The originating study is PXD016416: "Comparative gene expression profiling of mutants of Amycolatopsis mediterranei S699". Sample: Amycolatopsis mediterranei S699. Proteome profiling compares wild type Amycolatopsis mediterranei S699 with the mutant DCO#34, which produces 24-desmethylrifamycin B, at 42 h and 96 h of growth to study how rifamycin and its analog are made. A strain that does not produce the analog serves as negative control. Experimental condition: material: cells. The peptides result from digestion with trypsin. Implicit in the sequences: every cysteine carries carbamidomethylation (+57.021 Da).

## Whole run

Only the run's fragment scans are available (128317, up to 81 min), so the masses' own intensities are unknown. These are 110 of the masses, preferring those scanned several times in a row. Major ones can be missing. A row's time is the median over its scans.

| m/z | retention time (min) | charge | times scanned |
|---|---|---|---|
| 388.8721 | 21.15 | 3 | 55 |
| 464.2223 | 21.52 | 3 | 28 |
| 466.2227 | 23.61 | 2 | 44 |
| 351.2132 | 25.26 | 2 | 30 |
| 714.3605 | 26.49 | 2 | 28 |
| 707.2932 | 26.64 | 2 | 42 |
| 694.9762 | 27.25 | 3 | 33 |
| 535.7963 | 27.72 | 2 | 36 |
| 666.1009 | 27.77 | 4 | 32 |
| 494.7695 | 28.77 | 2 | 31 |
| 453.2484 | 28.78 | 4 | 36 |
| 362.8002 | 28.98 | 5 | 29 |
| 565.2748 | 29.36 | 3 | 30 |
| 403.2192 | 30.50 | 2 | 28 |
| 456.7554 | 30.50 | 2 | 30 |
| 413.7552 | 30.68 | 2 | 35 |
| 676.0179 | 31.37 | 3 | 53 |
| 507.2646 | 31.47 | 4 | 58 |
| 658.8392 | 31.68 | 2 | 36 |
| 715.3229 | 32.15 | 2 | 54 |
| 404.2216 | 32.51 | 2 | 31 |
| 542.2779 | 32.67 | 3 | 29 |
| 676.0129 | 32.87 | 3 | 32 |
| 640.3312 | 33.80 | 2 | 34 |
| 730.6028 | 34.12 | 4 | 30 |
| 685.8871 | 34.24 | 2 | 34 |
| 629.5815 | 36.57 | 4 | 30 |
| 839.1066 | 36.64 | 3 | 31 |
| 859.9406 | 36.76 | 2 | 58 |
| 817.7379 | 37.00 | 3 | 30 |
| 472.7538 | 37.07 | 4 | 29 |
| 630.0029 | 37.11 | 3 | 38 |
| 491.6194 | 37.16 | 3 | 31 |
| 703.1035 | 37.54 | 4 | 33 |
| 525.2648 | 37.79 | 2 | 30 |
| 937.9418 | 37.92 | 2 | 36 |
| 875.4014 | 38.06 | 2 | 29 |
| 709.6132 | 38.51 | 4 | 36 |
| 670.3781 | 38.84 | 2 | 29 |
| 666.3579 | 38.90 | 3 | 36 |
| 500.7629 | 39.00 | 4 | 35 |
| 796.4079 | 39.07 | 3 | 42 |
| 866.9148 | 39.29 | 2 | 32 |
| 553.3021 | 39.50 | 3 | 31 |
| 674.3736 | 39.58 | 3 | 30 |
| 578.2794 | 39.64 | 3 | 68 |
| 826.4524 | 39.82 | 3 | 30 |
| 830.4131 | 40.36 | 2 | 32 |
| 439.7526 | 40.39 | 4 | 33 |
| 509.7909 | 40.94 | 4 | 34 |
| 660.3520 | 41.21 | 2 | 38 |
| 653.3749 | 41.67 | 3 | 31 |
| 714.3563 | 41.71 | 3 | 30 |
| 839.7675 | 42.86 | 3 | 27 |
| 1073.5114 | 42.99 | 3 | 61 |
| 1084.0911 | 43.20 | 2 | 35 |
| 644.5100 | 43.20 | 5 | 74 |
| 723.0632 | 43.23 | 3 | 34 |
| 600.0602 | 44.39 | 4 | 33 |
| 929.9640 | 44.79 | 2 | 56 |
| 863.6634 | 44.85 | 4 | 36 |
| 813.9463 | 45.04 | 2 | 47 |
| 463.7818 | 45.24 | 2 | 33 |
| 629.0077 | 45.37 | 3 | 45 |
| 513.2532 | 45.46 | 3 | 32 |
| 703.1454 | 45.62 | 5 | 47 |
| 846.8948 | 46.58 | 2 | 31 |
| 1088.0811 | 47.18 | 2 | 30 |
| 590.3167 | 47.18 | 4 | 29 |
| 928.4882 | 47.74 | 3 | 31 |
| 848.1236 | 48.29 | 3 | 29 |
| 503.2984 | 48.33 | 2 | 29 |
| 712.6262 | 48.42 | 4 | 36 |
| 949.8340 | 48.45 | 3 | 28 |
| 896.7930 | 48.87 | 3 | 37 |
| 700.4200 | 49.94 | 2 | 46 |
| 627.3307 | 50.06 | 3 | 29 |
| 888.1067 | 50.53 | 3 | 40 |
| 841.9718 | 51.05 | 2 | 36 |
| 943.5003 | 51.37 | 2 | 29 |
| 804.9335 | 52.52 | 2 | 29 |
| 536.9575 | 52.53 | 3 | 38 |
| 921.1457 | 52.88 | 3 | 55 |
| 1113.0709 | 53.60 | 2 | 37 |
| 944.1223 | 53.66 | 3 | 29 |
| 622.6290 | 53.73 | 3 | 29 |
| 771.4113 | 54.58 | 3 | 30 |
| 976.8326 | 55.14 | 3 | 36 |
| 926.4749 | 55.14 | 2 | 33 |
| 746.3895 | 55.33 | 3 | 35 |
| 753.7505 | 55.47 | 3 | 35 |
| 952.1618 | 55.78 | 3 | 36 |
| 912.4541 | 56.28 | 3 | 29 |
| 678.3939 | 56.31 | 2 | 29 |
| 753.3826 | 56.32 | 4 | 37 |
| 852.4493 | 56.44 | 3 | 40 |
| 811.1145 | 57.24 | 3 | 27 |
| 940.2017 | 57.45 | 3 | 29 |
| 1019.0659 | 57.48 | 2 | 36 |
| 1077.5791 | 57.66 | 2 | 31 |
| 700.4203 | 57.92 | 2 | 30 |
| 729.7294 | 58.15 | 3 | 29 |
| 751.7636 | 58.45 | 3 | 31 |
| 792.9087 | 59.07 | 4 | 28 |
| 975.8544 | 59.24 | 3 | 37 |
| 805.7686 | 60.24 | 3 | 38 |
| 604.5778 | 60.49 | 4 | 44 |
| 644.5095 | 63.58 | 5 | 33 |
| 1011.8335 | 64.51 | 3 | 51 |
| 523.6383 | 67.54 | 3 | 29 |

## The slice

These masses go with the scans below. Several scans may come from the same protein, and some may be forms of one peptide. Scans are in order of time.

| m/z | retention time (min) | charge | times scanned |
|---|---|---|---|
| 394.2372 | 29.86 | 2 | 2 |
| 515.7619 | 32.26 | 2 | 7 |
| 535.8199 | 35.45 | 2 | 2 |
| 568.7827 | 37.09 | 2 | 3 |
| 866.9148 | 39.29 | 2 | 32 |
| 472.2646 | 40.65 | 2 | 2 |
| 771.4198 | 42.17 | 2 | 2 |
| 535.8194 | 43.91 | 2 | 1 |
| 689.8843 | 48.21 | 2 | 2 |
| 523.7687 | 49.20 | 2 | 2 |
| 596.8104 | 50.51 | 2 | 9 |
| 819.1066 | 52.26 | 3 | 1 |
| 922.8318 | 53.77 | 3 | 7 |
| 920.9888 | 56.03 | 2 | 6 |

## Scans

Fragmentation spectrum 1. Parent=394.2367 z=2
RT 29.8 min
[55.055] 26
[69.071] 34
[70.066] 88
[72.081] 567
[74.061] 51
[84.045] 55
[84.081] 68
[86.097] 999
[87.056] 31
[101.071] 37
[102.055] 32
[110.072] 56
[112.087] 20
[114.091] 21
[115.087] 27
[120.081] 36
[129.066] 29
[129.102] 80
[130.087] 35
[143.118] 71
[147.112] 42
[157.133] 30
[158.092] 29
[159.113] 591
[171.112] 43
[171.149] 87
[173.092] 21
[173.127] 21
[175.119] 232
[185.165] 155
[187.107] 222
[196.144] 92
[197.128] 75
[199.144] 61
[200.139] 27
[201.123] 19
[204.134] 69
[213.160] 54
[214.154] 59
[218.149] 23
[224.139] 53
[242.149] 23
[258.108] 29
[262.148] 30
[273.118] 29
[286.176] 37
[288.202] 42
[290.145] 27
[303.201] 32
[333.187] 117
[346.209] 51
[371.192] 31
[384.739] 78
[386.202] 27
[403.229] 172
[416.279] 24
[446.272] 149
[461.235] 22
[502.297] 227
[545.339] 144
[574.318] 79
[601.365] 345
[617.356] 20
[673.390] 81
Fragment matches: 86.097 immonium L/I, 159.113 a2, 72.081 immonium V, 601.365 y5, 175.119 y1, 502.297 y4, 187.107 b2, 403.229 y3, 185.165 int. VI-28, 171.149 int. VV-28, 199.144 int. VV, 213.160 int. VI, 286.176 b3, 158.092 y1-17, 273.118 y2-17, 386.202 y3-17, 290.145 y2, 112.087 immonium R-17
Top candidate: SVVVIDR
Chance of being right: 0.98

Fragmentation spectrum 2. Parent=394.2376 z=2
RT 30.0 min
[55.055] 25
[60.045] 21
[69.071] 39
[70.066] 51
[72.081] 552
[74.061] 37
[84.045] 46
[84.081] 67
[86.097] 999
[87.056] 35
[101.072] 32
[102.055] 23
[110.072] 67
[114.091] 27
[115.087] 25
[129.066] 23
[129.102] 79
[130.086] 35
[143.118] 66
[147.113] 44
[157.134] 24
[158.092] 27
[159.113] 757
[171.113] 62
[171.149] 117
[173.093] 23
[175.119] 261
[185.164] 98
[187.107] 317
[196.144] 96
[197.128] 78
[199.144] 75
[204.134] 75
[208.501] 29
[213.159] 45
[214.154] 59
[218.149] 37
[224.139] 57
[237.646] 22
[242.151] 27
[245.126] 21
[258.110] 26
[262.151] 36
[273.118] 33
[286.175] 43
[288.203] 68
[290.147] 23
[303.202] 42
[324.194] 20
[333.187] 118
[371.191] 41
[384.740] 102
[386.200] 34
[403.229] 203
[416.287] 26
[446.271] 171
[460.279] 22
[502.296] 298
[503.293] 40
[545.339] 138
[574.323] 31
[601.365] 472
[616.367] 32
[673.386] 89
Same precursor as scan 1 and at about the same time. Shared peaks include scan 1's b2, b3, y1, y2, y3, y4 and y5.
Fragment matches: 86.097 immonium L/I, 159.113 a2, 72.081 immonium V, 601.365 y5, 187.107 b2, 502.296 y4, 175.119 y1, 403.229 y3, 171.149 int. VV-28, 185.164 int. VI-28, 199.144 int. VV, 213.159 int. VI, 286.175 b3, 386.200 y3-17, 273.118 y2-17, 158.092 y1-17, 290.147 y2, 60.045 a1
Top candidate: SVVVIDR
Chance of being right: 0.98

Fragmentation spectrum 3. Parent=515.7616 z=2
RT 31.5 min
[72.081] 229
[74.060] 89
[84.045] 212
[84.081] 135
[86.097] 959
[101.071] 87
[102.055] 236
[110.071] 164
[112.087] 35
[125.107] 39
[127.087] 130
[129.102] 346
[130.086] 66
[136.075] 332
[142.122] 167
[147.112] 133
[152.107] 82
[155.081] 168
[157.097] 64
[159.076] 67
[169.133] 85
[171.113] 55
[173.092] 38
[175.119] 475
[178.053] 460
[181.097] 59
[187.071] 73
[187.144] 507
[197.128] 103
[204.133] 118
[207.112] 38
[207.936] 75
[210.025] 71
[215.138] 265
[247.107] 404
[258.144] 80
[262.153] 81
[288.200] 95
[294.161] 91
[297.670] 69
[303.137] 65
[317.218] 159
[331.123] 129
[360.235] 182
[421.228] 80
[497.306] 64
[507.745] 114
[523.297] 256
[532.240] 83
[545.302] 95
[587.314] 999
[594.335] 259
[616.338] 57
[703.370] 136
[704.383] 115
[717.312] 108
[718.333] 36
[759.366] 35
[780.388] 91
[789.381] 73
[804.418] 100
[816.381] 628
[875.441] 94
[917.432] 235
Fragment matches: 587.314 y5, 86.097 immonium L/I, 816.381 y8, 187.144 a2, 175.119 y1, 215.138 b2, 917.432 y9, 72.081 immonium V, 331.123 int. TGGD, 197.128 b2-18, 294.161 y5^2, 74.060 immonium T, 159.076 int. TG, 112.087 immonium R-17, 759.366 y7
Top candidate: LTGGDPVTDR
Chance of being right: 0.99

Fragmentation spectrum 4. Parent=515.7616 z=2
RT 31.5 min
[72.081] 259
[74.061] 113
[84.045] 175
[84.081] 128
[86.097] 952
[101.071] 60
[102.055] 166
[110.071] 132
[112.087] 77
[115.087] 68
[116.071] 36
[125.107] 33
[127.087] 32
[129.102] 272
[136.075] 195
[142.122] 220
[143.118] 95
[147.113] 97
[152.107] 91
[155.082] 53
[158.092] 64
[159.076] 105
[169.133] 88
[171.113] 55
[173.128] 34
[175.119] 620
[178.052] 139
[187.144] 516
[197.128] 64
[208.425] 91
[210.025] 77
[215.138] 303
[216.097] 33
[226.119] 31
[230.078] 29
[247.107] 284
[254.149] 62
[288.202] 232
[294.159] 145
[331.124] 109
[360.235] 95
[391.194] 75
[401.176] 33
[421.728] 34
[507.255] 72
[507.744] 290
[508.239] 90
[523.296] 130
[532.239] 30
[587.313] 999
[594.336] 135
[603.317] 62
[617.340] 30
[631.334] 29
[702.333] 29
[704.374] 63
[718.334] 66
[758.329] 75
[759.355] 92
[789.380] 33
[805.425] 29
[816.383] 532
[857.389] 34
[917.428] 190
Same precursor as scan 3 and at about the same time. The peaks in common include that scan's b2, y1, y5, y5^2, y7, y8 and y9.
Fragment matches: 587.313 y5, 86.097 immonium L/I, 175.119 y1, 816.383 y8, 187.144 a2, 215.138 b2, 72.081 immonium V, 917.428 y9, 294.159 y5^2, 74.061 immonium T, 331.124 int. TGGD, 159.076 int. TG, 759.355 y7, 112.087 immonium R-17, 391.194 y3, 197.128 b2-18, 158.092 y1-17, 254.149 b3-18, 216.097 int. TGG, 702.333 y6, 230.078 int. GGD
Top candidate: LTGGDPVTDR
Chance of being right: 0.99

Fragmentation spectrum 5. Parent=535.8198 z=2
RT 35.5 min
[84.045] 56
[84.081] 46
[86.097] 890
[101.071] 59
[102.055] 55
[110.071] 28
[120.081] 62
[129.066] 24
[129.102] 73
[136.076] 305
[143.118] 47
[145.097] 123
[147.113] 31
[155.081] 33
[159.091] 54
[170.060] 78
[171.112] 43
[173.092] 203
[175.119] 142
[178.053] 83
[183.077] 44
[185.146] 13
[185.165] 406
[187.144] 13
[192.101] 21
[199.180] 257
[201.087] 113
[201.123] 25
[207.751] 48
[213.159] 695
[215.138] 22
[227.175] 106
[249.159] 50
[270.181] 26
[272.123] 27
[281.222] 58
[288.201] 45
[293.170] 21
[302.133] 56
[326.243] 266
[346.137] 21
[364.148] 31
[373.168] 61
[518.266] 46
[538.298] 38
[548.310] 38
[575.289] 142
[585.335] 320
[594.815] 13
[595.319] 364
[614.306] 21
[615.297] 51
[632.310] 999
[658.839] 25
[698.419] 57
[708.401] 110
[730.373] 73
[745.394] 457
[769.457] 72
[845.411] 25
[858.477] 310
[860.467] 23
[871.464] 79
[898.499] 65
Fragment matches: 632.310 y7, 86.097 immonium L/I, 213.159 b2, 745.394 y8, 185.165 a2, 858.477 y9, 326.243 b3, 199.180 int. LL-28, 575.289 y6, 175.119 y1, 227.175 int. LL, 101.071 immonium Q, 84.045 immonium Q-17, 143.118 int. IG-28, 518.266 y5, 171.112 int. IG, 129.066 int. GA
Top candidate: VLLIGGGAQSR
Chance of being right: 0.99
Probable co-eluting peptide: EAYIGYTVR [z=2] - 201.087 b2, 364.148 b3, 538.298 y4, 595.319 y5, 708.401 y6, 871.464 y7

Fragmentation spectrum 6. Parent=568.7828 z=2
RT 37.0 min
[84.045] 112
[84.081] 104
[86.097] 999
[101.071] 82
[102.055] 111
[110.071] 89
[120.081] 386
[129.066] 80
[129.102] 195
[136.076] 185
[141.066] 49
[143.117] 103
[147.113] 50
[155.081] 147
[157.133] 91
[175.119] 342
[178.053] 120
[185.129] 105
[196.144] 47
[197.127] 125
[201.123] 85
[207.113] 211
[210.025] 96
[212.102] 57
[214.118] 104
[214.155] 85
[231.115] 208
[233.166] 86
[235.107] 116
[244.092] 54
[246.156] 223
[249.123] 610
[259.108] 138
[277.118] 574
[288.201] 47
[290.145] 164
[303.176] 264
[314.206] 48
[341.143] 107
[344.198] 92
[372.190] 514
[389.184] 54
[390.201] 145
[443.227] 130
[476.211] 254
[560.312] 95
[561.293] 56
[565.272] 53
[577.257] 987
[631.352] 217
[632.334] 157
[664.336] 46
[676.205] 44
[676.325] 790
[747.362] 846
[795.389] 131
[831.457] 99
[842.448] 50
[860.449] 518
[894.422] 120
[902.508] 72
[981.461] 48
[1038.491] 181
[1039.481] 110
Fragment matches: 86.097 immonium L/I, 577.257 y5, 747.362 y7, 676.325 y6, 249.123 a2, 277.118 b2, 860.449 y8, 372.190 b3-18, 120.081 immonium F, 175.119 y1, 476.211 y4, 290.145 y2, 390.201 b3, 259.108 b2-18, 443.227 b4-18, 84.045 immonium E-18, 102.055 a1, 185.129 int. LA, 560.312 b5, 157.133 int. LA-28, 201.123 int. VT
Top candidate: EFLAVTGEDR
Chance of being right: 0.99

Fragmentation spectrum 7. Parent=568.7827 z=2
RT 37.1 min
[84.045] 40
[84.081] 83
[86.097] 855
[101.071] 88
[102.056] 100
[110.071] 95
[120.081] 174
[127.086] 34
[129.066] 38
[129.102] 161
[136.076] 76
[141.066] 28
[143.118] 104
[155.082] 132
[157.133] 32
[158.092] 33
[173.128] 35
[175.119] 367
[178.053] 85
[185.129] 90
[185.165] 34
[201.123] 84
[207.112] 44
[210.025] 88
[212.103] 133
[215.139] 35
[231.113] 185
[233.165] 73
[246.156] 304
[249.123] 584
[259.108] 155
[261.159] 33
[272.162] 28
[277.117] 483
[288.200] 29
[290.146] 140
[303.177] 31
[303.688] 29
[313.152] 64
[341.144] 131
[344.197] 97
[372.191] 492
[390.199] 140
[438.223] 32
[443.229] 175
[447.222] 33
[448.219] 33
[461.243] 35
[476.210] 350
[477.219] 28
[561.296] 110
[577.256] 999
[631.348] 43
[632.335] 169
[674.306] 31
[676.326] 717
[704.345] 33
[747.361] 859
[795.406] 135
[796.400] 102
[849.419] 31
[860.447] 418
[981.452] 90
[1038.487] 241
Same precursor as scan 6 and at about the same time. Recurring here: that scan's b3, y1, y2, y4, y5, y6, y7 and y8.
Fragment matches: 577.256 y5, 747.361 y7, 86.097 immonium L/I, 676.326 y6, 249.123 a2, 372.191 b3-18, 277.117 b2, 860.447 y8, 175.119 y1, 476.210 y4, 443.229 b4-18, 120.081 immonium F, 259.108 b2-18, 290.146 y2, 390.199 b3, 102.056 a1, 185.129 int. LA, 201.123 int. VT, 233.165 int. FL-28, 84.045 immonium E-18, 173.128 int. VT-28, 461.243 b4, 158.092 y1-17, 261.159 int. FL, 157.133 int. LA-28, 272.162 int. AVT
Top candidate: EFLAVTGEDR
Chance of being right: 0.99

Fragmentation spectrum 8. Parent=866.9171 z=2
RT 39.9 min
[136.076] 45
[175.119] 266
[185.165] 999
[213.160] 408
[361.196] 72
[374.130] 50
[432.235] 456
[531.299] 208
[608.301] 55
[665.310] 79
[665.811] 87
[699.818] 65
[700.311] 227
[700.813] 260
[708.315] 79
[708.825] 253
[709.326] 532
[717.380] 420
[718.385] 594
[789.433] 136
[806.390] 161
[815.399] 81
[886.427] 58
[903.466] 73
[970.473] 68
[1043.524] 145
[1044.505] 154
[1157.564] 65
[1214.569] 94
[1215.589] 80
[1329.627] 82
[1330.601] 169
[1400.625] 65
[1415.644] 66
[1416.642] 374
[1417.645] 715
Fragment matches: -
Top candidate: unassigned

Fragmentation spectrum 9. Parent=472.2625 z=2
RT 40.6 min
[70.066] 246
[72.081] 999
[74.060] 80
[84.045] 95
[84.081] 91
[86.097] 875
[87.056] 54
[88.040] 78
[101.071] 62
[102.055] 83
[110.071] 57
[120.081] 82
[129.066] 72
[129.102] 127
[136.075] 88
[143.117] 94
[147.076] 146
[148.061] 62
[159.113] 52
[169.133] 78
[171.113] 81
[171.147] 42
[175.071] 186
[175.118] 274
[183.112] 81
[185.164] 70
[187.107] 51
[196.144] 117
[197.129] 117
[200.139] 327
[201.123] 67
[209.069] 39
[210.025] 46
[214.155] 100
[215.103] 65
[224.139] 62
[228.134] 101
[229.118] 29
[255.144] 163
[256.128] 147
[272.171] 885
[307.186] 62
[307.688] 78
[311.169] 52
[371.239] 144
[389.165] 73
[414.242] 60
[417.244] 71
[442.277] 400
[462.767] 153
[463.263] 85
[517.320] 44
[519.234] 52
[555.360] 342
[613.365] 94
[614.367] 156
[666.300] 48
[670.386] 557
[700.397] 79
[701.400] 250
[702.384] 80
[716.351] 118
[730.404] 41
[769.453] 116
Fragment matches: 72.081 immonium V, 272.171 y2, 86.097 immonium L/I, 670.386 y6, 442.277 y4, 555.360 y5, 175.118 y1, 70.066 immonium P, 175.071 b2, 255.144 y2-17, 256.128 b3-18, 147.076 a2, 371.239 y3, 197.129 int. VP, 769.453 y7, 143.117 int. AV-28, 171.113 int. AV, 88.040 immonium D, 169.133 int. VP-28, 389.165 b4, 201.123 int. DL-28, 215.103 int. VD, 159.113 int. SV-28, 187.107 int. SV, 229.118 int. DL
Top candidate: SSVDLAVPR
Chance of being right: 0.99

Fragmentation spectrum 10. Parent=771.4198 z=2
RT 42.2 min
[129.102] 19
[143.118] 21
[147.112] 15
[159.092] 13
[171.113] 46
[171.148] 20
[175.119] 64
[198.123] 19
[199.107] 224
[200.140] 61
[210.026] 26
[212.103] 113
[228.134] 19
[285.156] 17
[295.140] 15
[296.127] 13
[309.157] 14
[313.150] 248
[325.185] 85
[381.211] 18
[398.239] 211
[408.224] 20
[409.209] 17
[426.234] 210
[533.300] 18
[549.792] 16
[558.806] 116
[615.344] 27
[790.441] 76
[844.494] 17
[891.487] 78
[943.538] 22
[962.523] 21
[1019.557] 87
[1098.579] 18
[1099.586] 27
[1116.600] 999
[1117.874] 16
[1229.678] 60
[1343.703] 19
Fragment matches: 1116.600 y12, 313.150 b3, 199.107 b2, 398.239 a4, 426.234 b4, 558.806 y12^2, 212.103 int. PN, 1019.557 y11, 325.185 int. PNL, 891.487 y9, 790.441 y8, 175.119 y1, 200.140 int. NL-28, 1229.678 y13, 171.113 a2, 615.344 y13^2, 962.523 y10, 408.224 b4-18, 228.134 int. NL, 533.300 y5, 1098.579 y12-18, 285.156 a3, 409.209 b4-17, 549.792 y12-18^2, 295.140 b3-18, 296.127 b3-17
Top candidate: TPNLPGATGSLSGLTR
Chance of being right: 0.99

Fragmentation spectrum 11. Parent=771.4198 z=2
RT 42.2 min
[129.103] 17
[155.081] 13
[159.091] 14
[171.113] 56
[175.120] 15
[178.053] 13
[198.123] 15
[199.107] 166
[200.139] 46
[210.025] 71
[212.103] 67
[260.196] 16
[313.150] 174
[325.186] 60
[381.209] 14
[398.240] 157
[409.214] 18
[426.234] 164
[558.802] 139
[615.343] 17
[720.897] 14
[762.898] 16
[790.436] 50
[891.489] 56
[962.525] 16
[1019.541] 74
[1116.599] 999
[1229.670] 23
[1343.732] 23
The same precursor as scan 10 and at about the same time. Recurring here: scan 10's y8, y9, y10, y11, y12, y12^2, y13 and y13^2.
Fragment matches: 1116.599 y12, 313.150 b3, 199.107 b2, 426.234 b4, 398.240 a4, 558.802 y12^2, 1019.541 y11, 212.103 int. PN, 325.186 int. PNL, 171.113 a2, 891.489 y9, 790.436 y8, 1343.732 y14, 1229.670 y13, 615.343 y13^2, 962.525 y10, 762.898 precursor-17^2, 175.120 y1, 720.897 y15^2, 155.081 int. PG
Top candidate: TPNLPGATGSLSGLTR
Chance of being right: 0.99

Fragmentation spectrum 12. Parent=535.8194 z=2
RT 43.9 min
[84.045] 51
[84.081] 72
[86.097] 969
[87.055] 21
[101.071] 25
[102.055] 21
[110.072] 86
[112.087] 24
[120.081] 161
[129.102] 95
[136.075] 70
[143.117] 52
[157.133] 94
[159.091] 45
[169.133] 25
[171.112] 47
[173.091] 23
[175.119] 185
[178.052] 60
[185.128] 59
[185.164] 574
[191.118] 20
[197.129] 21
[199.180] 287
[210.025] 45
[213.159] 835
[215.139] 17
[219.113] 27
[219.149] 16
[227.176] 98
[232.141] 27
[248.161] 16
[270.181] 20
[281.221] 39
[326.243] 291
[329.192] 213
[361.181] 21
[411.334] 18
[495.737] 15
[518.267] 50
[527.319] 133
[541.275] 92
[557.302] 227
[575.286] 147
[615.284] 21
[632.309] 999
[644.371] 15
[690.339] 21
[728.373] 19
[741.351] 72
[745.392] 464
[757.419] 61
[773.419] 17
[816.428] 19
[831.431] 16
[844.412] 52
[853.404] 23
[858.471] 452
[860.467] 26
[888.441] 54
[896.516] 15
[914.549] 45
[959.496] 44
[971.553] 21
The same precursor as scan 5, but 8 min later. Shared peaks include that scan's b2, b3, y1, y5, y6, y7, y8 and y9.
Fragment matches: 632.309 y7, 86.097 immonium L/I, 213.159 b2, 185.164 a2, 745.392 y8, 858.471 y9, 326.243 b3, 199.180 int. LL-28, 175.119 y1, 575.286 y6, 227.176 int. LL, 143.117 int. IG-28, 84.045 immonium Q-17, 518.267 y5, 171.112 int. IG, 101.071 immonium Q, 112.087 immonium R-17, 615.284 y7-17, 971.553 y10, 728.373 y8-17, 896.516 b10
Top candidate: VLLIGGGAQSR
Chance of being right: 0.99

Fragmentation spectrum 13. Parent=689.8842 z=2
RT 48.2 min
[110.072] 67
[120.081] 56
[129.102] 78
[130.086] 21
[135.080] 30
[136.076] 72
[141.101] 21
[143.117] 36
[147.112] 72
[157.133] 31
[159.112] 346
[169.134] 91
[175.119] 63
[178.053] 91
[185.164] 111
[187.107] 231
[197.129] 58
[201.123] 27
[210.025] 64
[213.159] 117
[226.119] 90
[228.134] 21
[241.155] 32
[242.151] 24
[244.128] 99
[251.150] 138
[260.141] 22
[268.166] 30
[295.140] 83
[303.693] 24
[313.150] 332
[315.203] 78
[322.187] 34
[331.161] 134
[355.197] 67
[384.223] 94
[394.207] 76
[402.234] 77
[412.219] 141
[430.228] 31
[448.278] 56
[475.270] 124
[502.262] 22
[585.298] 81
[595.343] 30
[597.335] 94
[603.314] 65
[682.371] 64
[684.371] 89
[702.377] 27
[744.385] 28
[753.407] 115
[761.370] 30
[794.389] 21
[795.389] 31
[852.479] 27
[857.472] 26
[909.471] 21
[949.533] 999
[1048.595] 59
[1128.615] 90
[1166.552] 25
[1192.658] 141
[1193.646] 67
Fragment matches: 949.533 y9, 159.112 a2, 313.150 b4-18, 187.107 b2, 1192.658 y12, 412.219 b5-18, 331.161 b4, 475.270 y9^2, 753.407 y7, 244.128 b3, 169.134 int. VP-28, 226.119 b3-18, 129.102 y1-18, 402.234 a5, 147.112 y1, 355.197 int. PVAS, 603.314 int. PVASFT, 682.371 y6, 1048.595 y10, 197.129 int. VP, 120.081 immonium F, 448.278 y4, 430.228 b5, 268.166 int. PVA, 595.343 y5, 852.479 y8, 201.123 int. TV, 502.262 int. PVASF, 130.086 y1-17
Top candidate: SVGSVPVASFTVTK
Chance of being right: 0.99

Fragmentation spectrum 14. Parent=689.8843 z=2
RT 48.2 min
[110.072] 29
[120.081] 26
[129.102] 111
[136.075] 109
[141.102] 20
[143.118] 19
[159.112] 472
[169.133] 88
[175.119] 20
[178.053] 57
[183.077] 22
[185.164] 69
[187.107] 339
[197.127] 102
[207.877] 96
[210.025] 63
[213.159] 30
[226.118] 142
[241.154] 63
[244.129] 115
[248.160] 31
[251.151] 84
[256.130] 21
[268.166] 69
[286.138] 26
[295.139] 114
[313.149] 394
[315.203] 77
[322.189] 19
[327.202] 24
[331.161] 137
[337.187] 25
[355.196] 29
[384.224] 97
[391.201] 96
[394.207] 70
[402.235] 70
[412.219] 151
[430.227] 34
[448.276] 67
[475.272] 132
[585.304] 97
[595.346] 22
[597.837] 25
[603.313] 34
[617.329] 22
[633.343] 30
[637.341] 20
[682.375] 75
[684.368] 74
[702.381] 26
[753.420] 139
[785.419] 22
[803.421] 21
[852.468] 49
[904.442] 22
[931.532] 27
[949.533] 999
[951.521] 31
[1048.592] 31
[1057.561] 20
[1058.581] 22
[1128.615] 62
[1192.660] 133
The same precursor as scan 13 and at about the same time. The peaks in common include that scan's y5, y6, y7, y8, y9, y9^2, y10 and y12.
Fragment matches: 949.533 y9, 159.112 a2, 313.149 b4-18, 187.107 b2, 412.219 b5-18, 226.118 b3-18, 753.420 y7, 331.161 b4, 1192.660 y12, 475.272 y9^2, 244.129 b3, 129.102 y1-18, 197.127 int. VP, 169.133 int. VP-28, 682.375 y6, 402.235 a5, 268.166 int. PVA, 448.276 y4, 852.468 y8, 430.227 b5, 603.313 int. PVASFT, 1048.592 y10, 248.160 y2, 355.196 int. PVAS, 931.532 y9-18, 120.081 immonium F, 595.346 y5
Top candidate: SVGSVPVASFTVTK
Chance of being right: 0.99

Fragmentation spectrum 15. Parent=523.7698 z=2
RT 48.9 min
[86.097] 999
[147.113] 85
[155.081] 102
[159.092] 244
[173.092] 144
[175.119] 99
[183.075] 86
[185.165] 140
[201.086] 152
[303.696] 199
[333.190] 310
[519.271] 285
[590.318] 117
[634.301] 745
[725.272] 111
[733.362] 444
Fragment matches: 86.097 immonium L/I, 634.301 y4, 733.362 y5, 333.190 y2, 519.271 y3, 159.092 immonium W, 201.086 b2, 173.092 a2, 183.075 b2-18, 147.113 y1
Top candidate: EALVDWWK
Chance of being right: 0.99

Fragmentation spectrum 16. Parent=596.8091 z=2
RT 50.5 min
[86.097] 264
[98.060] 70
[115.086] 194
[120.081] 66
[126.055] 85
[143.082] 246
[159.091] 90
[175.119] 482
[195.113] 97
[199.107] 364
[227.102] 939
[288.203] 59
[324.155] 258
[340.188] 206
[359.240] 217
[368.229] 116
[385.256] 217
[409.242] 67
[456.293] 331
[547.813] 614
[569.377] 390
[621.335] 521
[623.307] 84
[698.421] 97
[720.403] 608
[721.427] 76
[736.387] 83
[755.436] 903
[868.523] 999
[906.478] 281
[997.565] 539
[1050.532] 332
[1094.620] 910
Fragment matches: 720.403 y6, 621.335 y5, 175.119 y1, 1050.532 y9, 906.478 y7, 86.097 immonium L/I, 143.082 b2, 359.240 y3, 115.086 a2, 159.091 immonium W, 120.081 immonium F, 288.203 y2
Top candidate: AAGSWVFDALR
Chance of being right: 0.99

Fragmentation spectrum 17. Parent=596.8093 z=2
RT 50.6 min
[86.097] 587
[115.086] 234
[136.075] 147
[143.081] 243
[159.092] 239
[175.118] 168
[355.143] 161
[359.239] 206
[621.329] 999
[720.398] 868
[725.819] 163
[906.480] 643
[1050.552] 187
Same precursor as scan 16 and at about the same time. Recurring here: scan 16's b2, y1, y3, y5, y6 and y7.
Fragment matches: 621.329 y5, 720.398 y6, 906.480 y7, 86.097 immonium L/I, 143.081 b2, 159.092 immonium W, 115.086 a2, 359.239 y3, 175.118 y1
Top candidate: AAGSWVFDALR
Chance of being right: 0.99

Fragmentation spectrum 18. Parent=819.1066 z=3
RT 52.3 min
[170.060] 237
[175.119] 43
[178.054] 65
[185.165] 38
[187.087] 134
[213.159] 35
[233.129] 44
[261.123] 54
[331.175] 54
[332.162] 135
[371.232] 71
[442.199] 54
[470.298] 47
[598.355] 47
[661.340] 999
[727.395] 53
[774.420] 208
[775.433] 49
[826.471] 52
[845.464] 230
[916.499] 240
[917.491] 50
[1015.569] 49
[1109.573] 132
Fragment matches: 661.340 y7, 916.499 y10, 845.464 y9, 774.420 y8, 332.162 int. PYA, 1109.573 b12, 371.232 b4, 331.175 y7^2, 261.123 int. PY, 727.395 b8, 826.471 b9, 1015.569 y11, 598.355 b7, 470.298 b5, 233.129 int. PY-28, 175.119 y1, 185.165 a2, 213.159 b2
Top candidate: VLSAVGAEVGPEPYAVAALPGGGFAR
Chance of being right: 0.99

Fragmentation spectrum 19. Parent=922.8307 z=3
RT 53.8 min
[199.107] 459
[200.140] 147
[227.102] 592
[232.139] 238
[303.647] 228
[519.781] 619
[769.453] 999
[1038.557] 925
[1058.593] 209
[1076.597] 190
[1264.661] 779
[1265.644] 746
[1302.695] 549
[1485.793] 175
Fragment matches: 769.453 y7, 1038.557 y10, 1264.661 y12, 519.781 y10^2, 227.102 int. PE, 1302.695 b12, 199.107 int. TP, 232.139 y2, 1058.593 b10-18, 1076.597 b10, 1485.793 b14-17, 200.140 a2
Top candidate: NLLLLHLDGSPEVTPEPGDPVLLDGR
Chance of being right: 0.60

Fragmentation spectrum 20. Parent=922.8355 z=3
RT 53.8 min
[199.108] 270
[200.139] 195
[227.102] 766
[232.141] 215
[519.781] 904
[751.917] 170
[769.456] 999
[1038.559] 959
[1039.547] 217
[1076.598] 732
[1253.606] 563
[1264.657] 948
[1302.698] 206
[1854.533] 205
Fragment matches: 769.456 y7, 1038.559 y10, 1264.657 y12, 519.781 y10^2, 227.102 int. PE, 1076.598 b10, 199.108 int. TP, 232.141 y2, 1302.698 b12, 200.139 a2, 751.917 b14^2
Top candidate: NLLLLHLDGSPEVTPEPGDPVLLDGR
Chance of being right: 0.60

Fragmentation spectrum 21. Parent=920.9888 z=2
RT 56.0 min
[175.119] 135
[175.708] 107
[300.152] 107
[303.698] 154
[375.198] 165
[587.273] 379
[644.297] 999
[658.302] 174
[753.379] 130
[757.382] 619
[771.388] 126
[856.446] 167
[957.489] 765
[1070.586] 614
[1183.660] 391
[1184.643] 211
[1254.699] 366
Fragment matches: 644.297 y6, 957.489 y9, 757.382 y7, 1070.586 y10, 1183.660 y11, 587.273 b6, 1254.699 b13, 658.302 b7, 856.446 y8, 375.198 y3, 175.119 y1, 753.379 b8-18, 771.388 b8, 300.152 int. GEL
Top candidate: DATGELALLTVLGPDAER
Chance of being right: 0.99

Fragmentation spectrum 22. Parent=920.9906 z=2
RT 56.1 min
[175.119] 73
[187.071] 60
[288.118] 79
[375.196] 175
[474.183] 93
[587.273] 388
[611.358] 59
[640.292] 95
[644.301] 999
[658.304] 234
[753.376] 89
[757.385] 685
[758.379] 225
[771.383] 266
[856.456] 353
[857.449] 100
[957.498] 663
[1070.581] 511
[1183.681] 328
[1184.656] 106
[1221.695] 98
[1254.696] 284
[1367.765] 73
Same precursor as scan 21 and at about the same time. The peaks in common include scan 21's y1, y3, y6, y7, y8, y9, y10 and y11.
Fragment matches: 644.301 y6, 757.385 y7, 957.498 y9, 1070.581 y10, 587.273 b6, 856.456 y8, 1183.681 y11, 1254.696 b13, 771.383 b8, 658.304 b7, 375.196 y3, 640.292 b7-18, 474.183 b5, 753.376 b8-18, 288.118 b3, 175.119 y1, 187.071 b2
Top candidate: DATGELALLTVLGPDAER
Chance of being right: 0.99

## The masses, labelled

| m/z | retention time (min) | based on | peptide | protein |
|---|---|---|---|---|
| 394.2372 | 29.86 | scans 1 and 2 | SVVVIDR | Glycine cleavage T protein (A0A9R0P7C6) |
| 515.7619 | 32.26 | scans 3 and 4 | LTGGDPVTDR | xylB |
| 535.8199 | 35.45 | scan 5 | VLLIGGGAQSR | xylB |
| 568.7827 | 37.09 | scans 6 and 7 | EFLAVTGEDR | Glycine cleavage T protein (A0A9R0P7C6) |
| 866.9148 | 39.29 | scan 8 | not assigned | - |
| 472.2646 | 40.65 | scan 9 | SSVDLAVPR | Glycine cleavage T protein (A0A9R0P7C6) |
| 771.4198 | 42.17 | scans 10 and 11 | TPNLPGATGSLSGLTR | xylB |
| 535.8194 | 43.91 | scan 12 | VLLIGGGAQSR | xylB |
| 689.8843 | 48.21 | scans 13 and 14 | SVGSVPVASFTVTK | xylB |
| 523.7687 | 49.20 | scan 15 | EALVDWWK | Glycine cleavage T protein (A0A9R0P7C6) |
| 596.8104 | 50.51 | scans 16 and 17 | AAGSWVFDALR | Glycine cleavage T protein (A0A9R0P7C6) |
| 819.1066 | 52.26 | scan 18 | VLSAVGAEVGPEPYAVAALPGGGFAR | Glycine cleavage T protein (A0A9R0P7C6) |
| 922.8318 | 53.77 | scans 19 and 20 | NLLLLHLDGSPEVTPEPGDPVLLDGR (uncertain) | Glycine cleavage T protein (A0A9R0P7C6), if the peptide is right |
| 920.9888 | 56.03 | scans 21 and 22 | DATGELALLTVLGPDAER | Glycine cleavage T protein (A0A9R0P7C6) |

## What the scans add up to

- Scans 1, 2, 6, 7, 9, 15, 16, 17, 18, 21 and 22: 7 peptides of Glycine cleavage T protein (RAM_46265, A0A9R0P7C6). These scans cover residues 42-48, 52-61, 145-188, 196-212 and 221-231 of its 376 residues. Scans 19 and 20 may belong here too.
- Scans 3, 4, 5, 10, 11, 12, 13 and 14: 4 peptides of Xylulose kinase (xylB, A0A9R0NRE7). These scans cover residues 115-128, 157-166, 325-340 and 377-387 of its 481 residues.